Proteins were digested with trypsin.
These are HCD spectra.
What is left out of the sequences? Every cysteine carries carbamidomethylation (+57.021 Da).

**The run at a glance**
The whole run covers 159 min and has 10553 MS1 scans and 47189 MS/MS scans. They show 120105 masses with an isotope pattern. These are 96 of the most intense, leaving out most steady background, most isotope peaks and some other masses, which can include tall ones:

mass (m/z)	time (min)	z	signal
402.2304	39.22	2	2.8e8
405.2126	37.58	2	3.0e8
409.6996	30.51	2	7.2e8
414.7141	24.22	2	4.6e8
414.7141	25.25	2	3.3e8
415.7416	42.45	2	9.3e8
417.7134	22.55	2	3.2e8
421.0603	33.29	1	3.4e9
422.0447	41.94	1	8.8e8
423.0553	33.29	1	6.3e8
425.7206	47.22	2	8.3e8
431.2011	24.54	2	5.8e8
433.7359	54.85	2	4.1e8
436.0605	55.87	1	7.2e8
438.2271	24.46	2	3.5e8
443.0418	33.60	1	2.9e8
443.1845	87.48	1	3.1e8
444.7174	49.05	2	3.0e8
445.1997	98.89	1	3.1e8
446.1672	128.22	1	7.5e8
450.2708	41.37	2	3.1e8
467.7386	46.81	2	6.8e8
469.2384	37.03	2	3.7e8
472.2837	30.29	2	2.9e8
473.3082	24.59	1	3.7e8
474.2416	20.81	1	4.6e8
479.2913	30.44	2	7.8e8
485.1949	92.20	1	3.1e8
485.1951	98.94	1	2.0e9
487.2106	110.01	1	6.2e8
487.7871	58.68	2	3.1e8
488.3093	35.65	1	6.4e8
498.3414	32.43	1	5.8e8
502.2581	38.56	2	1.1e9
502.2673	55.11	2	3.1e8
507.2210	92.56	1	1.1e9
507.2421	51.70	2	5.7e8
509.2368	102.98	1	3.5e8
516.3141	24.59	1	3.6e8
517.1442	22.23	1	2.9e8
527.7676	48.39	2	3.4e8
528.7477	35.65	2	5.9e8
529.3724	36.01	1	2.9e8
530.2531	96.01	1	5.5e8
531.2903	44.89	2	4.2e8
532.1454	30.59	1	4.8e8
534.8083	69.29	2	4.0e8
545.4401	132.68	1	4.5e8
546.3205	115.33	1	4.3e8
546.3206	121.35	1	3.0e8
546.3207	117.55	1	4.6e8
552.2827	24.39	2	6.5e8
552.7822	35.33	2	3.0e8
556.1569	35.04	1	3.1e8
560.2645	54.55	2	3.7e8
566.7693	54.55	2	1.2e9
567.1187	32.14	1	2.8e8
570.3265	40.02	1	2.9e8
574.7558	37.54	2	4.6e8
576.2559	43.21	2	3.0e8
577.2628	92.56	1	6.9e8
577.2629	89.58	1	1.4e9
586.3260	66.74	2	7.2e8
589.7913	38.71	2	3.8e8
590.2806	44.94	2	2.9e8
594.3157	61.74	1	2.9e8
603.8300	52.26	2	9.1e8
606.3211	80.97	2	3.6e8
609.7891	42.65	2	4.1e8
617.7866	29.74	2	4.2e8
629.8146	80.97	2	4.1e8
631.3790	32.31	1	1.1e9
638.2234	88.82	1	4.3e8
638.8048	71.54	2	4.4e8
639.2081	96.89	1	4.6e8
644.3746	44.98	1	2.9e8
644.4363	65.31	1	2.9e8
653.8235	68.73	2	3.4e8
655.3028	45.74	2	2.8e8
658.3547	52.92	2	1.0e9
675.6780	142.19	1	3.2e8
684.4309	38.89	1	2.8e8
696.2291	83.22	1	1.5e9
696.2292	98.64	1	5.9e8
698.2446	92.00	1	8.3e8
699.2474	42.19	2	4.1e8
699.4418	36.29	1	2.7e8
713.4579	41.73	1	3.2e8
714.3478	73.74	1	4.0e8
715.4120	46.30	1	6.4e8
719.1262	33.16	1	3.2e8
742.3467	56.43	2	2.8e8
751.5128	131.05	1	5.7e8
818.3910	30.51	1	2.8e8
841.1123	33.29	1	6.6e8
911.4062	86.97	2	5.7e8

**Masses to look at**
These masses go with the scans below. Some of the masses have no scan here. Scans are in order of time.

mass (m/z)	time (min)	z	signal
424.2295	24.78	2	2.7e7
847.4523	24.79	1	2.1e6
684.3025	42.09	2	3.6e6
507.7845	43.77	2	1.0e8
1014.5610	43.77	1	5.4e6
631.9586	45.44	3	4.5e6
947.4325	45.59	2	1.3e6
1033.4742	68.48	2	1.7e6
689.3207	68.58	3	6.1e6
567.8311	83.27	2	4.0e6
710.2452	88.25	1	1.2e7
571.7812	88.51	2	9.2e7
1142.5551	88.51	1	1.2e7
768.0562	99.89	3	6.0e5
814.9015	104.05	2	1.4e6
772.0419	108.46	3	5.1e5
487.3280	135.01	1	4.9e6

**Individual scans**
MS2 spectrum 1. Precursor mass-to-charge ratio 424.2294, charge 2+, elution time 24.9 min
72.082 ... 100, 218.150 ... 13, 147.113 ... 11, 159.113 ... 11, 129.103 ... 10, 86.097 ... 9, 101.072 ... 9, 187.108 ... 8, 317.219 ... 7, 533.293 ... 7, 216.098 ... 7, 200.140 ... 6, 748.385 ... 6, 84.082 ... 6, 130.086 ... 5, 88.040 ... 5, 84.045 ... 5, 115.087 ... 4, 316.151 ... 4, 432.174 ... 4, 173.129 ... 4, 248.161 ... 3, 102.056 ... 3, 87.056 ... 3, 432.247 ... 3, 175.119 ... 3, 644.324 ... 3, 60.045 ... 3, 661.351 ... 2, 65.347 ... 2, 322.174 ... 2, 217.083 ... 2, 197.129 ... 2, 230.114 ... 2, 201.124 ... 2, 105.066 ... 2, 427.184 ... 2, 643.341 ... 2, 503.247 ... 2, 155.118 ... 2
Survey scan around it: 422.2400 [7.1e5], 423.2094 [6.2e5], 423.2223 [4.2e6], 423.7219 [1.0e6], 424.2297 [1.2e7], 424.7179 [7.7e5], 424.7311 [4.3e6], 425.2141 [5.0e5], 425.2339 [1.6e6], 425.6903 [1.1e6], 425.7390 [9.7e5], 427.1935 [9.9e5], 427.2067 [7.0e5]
Peak assignments:
60.05 imm S
72.08 imm V
84.05 imm Q-NH3
84.08 imm K-NH3
88.04 imm D
101.07 imm Q
129.10 y1-H2O
130.09 y1-NH3
147.11 y1
159.11 a2
187.11 b2
200.14 y2-H2O
201.12 y2-NH3
216.10 internal SQ
217.08 internal TD
218.15 y2
230.11 internal QT
316.15 internal TDV
317.22 y3
322.17 y6-H2O^2
432.17 internal SQTD
432.25 y4
533.29 y5
643.34 y6-H2O
644.32 y6-NH3
661.35 y6
748.39 y7
Shortlist: {"VSQTDVAK": 0.99}

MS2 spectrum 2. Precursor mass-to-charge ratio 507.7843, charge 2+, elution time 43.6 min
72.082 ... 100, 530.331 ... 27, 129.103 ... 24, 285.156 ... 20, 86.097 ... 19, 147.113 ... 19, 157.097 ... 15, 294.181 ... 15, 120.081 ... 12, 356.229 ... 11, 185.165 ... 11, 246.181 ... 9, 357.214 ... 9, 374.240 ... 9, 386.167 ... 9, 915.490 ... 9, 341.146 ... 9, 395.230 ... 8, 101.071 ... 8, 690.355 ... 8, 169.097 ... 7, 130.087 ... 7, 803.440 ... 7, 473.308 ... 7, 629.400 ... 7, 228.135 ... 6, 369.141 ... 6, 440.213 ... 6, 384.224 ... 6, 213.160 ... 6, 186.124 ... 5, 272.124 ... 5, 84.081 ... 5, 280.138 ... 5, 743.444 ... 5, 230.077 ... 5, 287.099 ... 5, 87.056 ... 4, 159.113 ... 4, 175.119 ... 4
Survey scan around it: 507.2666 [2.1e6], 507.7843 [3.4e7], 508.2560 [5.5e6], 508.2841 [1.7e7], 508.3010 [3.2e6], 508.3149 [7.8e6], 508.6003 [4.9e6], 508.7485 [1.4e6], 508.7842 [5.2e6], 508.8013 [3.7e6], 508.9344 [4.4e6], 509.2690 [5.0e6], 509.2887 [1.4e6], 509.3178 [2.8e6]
Peak assignments:
72.08 imm V
84.08 imm K-NH3
87.06 imm N
101.07 imm Q
129.10 a2
130.09 y1-NH3
147.11 y1
157.10 b2
228.14 internal VQ
230.08 internal DN
246.18 y2
272.12 b3
285.16 internal GVQ
287.10 internal GDN
356.23 y3-H2O
357.21 y3-NH3
369.14 b4-NH3
374.24 y3
384.22 internal VGVQ
386.17 b4
473.31 y4
530.33 y5
629.40 y6
743.44 y7
915.49 y9
Shortlist: {"VGDNVGVQVK": 0.99}

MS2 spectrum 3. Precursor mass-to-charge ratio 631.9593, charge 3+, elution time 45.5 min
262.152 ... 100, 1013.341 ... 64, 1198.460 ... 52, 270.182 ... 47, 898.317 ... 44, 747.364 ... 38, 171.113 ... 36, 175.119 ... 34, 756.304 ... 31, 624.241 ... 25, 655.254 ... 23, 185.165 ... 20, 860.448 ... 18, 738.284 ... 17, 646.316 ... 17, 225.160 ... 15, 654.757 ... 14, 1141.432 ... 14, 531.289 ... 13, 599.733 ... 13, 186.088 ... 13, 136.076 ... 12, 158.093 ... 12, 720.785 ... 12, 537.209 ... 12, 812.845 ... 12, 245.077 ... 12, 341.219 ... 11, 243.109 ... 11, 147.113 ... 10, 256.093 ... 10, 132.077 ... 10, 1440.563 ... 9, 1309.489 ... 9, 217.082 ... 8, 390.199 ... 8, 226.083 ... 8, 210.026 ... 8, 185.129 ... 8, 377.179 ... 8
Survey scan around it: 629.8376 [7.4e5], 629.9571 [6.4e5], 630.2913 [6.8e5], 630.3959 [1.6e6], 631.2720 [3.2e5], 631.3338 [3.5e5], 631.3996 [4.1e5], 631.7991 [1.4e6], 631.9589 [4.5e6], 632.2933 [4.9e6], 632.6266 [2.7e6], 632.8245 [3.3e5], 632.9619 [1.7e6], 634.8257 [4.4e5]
Peak assignments:
158.09 y1-NH3
171.11 b2
175.12 y1
262.15 y2
270.18 internal GIV
341.22 internal GIVA
377.18 y3
537.21 y4
624.24 y5
654.76 y11-H2O^2
655.25 y11-NH3^2
720.79 y12^2
756.30 y13^2
1309.49 y11-NH3
1440.56 y12
Shortlist: {"IGIVANNQNVCSSCDSR": 0.90, "IGVIANNQNVCSSCDSR": 0.05}
Two adjacent residues could be the other way round.

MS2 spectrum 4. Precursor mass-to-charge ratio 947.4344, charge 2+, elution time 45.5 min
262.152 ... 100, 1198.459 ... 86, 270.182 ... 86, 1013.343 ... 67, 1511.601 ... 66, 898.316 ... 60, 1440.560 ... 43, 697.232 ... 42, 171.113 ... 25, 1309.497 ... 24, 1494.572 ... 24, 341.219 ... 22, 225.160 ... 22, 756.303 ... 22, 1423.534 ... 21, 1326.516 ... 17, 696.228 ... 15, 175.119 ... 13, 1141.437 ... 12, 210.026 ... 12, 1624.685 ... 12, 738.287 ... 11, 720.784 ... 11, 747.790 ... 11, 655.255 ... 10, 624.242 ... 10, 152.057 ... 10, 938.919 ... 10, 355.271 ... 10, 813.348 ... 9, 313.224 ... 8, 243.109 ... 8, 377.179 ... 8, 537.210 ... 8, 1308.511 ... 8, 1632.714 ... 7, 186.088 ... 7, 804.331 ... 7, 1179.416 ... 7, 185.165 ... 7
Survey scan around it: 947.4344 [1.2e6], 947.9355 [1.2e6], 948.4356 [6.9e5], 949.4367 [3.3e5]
The same neutral mass as scan 3, at another charge and at about the same time. Shared peaks include that scan's y1, y2, y3, y4, y5, y12, y12^2 and y13^2.
Peak assignments:
171.11 b2
175.12 y1
186.09 internal AN
243.11 internal NQ
262.15 y2
270.18 internal GIV
341.22 internal GIVA
377.18 y3
537.21 y4
624.24 y5
655.26 y11-NH3^2
720.78 y12^2
747.79 y13-NH3^2
756.30 y13^2
938.92 prec-NH3^2
1308.51 y11-H2O
1309.50 y11-NH3
1326.52 y11
1423.53 y12-NH3
1440.56 y12
1494.57 y13-NH3
1511.60 y13
1632.71 b15
Shortlist: {"IGIVANNQNVCSSCDSR": 0.55, "IGVIANNQNVCSSCDSR": 0.25, "IGIVANQNNVCSSCDSR": 0.15}
Two adjacent residues could be the other way round.

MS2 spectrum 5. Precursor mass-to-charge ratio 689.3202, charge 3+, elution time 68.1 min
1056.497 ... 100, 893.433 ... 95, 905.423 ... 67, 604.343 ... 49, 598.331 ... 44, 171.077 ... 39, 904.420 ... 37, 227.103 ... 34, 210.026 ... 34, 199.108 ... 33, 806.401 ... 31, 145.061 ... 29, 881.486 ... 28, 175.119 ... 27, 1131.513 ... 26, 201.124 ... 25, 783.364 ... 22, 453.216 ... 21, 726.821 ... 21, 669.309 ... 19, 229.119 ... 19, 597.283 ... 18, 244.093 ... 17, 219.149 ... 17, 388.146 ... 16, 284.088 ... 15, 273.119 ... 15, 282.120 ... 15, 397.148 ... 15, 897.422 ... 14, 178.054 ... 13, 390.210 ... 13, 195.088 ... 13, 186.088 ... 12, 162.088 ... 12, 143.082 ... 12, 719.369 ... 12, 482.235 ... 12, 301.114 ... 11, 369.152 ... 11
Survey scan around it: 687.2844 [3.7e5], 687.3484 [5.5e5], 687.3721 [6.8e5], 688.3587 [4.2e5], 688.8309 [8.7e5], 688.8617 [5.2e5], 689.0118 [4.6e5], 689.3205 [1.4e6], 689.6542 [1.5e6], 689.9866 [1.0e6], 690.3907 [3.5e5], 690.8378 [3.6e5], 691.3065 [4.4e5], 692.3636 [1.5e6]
Peak assignments: no ion series assigned
Shortlist: no reliable match

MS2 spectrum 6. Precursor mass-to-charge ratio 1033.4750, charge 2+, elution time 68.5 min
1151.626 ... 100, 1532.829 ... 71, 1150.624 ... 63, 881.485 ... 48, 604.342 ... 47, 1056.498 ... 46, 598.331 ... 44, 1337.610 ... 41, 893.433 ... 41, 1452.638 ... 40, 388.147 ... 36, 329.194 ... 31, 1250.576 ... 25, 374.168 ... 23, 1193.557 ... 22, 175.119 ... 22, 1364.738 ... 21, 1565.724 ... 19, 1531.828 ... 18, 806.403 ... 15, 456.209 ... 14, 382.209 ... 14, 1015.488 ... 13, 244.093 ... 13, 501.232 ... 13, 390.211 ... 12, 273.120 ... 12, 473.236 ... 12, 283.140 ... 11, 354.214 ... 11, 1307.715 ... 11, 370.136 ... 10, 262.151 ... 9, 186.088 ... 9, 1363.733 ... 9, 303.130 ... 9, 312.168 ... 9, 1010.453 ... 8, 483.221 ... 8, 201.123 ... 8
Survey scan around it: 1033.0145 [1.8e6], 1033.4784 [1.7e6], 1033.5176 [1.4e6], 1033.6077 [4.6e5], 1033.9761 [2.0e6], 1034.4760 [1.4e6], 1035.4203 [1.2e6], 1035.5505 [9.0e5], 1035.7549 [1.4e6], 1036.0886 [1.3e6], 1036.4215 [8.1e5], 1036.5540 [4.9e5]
Peak assignments: no ion series assigned
Shortlist: unidentified

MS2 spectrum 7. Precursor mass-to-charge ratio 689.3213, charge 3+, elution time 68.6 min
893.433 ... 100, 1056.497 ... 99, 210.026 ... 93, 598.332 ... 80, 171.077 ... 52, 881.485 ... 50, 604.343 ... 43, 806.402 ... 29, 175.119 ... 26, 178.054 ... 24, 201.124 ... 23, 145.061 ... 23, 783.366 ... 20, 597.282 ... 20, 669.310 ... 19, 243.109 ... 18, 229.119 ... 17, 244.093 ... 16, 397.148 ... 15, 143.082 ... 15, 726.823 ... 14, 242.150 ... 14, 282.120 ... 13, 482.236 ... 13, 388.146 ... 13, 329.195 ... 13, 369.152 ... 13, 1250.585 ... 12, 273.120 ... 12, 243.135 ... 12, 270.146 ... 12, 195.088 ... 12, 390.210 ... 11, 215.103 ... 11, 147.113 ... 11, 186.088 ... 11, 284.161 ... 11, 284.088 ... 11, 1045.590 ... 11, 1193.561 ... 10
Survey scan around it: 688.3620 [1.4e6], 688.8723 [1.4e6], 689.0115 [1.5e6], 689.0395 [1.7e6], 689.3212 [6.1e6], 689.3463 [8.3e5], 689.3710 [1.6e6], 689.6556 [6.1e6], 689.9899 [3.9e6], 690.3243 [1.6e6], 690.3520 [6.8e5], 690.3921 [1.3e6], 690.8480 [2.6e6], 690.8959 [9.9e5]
Peak assignments: no ion series assigned
Shortlist: unassigned

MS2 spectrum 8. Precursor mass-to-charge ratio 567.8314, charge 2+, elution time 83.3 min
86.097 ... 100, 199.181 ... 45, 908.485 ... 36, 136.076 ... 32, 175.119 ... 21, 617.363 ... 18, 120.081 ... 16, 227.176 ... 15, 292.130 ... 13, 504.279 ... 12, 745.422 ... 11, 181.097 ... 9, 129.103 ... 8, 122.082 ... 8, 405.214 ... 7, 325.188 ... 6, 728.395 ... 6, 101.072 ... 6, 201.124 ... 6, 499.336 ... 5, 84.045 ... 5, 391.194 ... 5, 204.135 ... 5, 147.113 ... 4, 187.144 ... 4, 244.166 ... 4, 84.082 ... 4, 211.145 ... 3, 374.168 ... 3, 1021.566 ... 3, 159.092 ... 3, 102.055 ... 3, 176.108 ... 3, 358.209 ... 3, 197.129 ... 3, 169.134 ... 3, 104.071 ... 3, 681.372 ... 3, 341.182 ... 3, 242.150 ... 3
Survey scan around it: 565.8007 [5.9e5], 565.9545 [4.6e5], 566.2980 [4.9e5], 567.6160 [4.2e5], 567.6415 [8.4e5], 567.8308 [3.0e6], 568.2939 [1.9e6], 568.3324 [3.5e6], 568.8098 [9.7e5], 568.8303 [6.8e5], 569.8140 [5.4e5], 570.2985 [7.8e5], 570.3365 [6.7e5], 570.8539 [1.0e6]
Peak assignments:
84.05 imm Q-NH3
86.10 imm L/I
101.07 imm Q
136.08 imm Y
175.12 y1
199.18 a2
227.18 b2
242.15 internal QI
292.13 internal YQ
374.17 y3-NH3
391.19 y3
405.21 internal IYQ
504.28 y4
617.36 y5
728.40 y6-NH3
745.42 y6
908.49 y7
1021.57 y8
Shortlist: {"IIYQILTDR": 0.99}

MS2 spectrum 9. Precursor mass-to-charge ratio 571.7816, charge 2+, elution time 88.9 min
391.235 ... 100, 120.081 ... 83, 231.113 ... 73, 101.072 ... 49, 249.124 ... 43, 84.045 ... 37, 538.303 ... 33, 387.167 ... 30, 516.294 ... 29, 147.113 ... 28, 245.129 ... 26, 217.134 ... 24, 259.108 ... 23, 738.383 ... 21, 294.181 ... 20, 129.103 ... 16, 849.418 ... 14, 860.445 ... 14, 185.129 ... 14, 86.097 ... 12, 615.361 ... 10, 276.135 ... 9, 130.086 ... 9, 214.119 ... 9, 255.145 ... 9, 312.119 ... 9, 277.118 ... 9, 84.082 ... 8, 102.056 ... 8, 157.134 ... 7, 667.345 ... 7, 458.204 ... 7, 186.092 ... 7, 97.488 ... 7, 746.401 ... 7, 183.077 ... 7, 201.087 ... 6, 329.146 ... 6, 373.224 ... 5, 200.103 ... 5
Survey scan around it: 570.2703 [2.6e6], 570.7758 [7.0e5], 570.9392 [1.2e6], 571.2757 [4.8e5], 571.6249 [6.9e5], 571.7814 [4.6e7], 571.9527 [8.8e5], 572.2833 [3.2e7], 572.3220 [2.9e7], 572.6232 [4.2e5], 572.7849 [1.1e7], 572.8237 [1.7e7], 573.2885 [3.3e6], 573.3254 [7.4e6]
Peak assignments:
84.05 imm E-H2O
84.08 imm K-NH3
101.07 imm Q
102.06 a1
120.08 imm F
129.10 y1-H2O
130.09 y1-NH3
147.11 y1
183.08 internal AE-H2O
200.10 internal QA
201.09 internal AE
217.13 internal FP-CO
245.13 internal FP
249.12 a2
259.11 b2-H2O
276.14 internal FQ
277.12 b2
294.18 y2
329.15 internal QAE
373.22 y3-H2O
387.17 b3-H2O
391.24 y3
458.20 b4-H2O
538.30 y4
667.35 y5
738.38 y6
849.42 y7-NH3
Shortlist: {"EFQAEFPFK": 0.99}

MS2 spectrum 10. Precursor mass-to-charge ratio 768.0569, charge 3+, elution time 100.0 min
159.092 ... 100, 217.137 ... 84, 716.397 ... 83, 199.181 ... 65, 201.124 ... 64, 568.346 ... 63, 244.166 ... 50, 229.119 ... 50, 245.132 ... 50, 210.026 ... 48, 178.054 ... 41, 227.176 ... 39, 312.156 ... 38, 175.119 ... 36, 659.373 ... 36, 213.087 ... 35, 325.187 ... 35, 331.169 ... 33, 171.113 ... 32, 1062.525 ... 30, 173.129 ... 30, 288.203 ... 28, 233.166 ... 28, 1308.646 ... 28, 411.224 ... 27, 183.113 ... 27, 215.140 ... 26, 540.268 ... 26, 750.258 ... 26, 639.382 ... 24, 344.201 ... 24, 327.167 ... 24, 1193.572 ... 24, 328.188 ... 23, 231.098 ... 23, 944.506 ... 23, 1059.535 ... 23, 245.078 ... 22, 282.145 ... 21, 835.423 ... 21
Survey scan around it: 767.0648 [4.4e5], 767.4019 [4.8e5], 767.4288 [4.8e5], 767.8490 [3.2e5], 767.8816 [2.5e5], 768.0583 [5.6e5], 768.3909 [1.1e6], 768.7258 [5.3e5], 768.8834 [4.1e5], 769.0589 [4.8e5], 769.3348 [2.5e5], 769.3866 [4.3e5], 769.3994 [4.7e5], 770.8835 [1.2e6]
Peak assignments:
159.09 imm W
213.09 b2-H2O
231.10 b2
312.16 b3-H2O
328.19 internal VVE
411.22 b4-H2O
540.27 b5-H2O
659.37 y6
716.40 y7
944.51 y9
1059.54 y10
Shortlist: {"ETVVEVPTTTWDDIGGLENVK": 0.90}

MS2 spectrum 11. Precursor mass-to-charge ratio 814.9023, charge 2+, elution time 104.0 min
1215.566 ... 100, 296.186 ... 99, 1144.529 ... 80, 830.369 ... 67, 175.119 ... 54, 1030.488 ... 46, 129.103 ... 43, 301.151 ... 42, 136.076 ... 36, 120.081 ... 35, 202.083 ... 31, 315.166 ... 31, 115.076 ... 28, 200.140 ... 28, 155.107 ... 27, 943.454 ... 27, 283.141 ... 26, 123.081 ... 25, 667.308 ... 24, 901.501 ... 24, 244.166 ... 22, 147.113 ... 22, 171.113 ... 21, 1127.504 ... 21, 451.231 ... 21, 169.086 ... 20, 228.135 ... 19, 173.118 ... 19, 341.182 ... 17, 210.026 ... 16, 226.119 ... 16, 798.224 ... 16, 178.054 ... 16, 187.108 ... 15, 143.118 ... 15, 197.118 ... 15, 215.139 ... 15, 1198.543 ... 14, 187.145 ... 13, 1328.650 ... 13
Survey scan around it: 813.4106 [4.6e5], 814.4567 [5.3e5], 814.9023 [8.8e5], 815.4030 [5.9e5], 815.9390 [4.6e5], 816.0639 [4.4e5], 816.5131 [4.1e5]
Peak assignments:
120.08 imm F
136.08 imm Y
175.12 y1
187.11 b2
200.14 internal NL-CO
202.08 internal SN
228.14 internal NL
283.14 b3-H2O
301.15 b3
315.17 internal SNL
451.23 y3
667.31 y5
830.37 y6
943.45 y7
1030.49 y8
1127.50 y9-NH3
1144.53 y9
1198.54 y10-NH3
1215.57 y10
1328.65 y11
Shortlist: {"VSNLANSIYSEFER": 0.99}

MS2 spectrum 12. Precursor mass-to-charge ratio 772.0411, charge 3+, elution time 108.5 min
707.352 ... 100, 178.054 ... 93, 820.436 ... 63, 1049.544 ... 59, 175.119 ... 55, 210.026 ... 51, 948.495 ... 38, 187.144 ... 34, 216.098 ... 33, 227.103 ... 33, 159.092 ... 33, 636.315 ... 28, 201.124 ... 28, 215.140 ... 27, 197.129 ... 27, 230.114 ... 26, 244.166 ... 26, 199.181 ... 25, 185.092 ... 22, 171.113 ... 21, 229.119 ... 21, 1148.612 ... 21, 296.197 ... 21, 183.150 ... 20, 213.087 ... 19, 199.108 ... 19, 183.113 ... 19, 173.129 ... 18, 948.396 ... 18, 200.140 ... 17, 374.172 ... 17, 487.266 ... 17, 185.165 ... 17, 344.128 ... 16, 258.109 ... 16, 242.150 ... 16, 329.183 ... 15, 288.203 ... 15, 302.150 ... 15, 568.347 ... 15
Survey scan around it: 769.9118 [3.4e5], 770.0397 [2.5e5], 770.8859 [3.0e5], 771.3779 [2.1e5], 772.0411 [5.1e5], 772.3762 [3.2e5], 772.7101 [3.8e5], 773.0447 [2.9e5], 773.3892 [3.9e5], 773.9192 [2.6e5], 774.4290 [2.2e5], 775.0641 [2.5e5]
Peak assignments:
175.12 y1
329.18 internal VTQ
374.17 internal PEF
636.32 y5
707.35 y6
820.44 y7
948.40 b9
948.50 y8
1049.54 y9
1148.61 y10
Shortlist: {"ASYGVEDPEFAVTQLAQTTMR": 0.90}

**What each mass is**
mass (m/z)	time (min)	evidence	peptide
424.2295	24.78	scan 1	VSQTDVAK
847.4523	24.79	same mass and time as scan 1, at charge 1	VSQTDVAK
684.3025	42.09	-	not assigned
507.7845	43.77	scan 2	VGDNVGVQVK
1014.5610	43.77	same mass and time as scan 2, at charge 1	VGDNVGVQVK
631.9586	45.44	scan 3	IGIVANNQNVCSSCDSR
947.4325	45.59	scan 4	IGIVANNQNVCSSCDSR (uncertain)
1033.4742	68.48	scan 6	not assigned
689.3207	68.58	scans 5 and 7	not assigned
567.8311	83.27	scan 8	IIYQILTDR
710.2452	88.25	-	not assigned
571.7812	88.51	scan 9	EFQAEFPFK
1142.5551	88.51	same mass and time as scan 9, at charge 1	EFQAEFPFK
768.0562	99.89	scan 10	ETVVEVPTTTWDDIGGLENVK
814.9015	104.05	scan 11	VSNLANSIYSEFER
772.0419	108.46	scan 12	ASYGVEDPEFAVTQLAQTTMR
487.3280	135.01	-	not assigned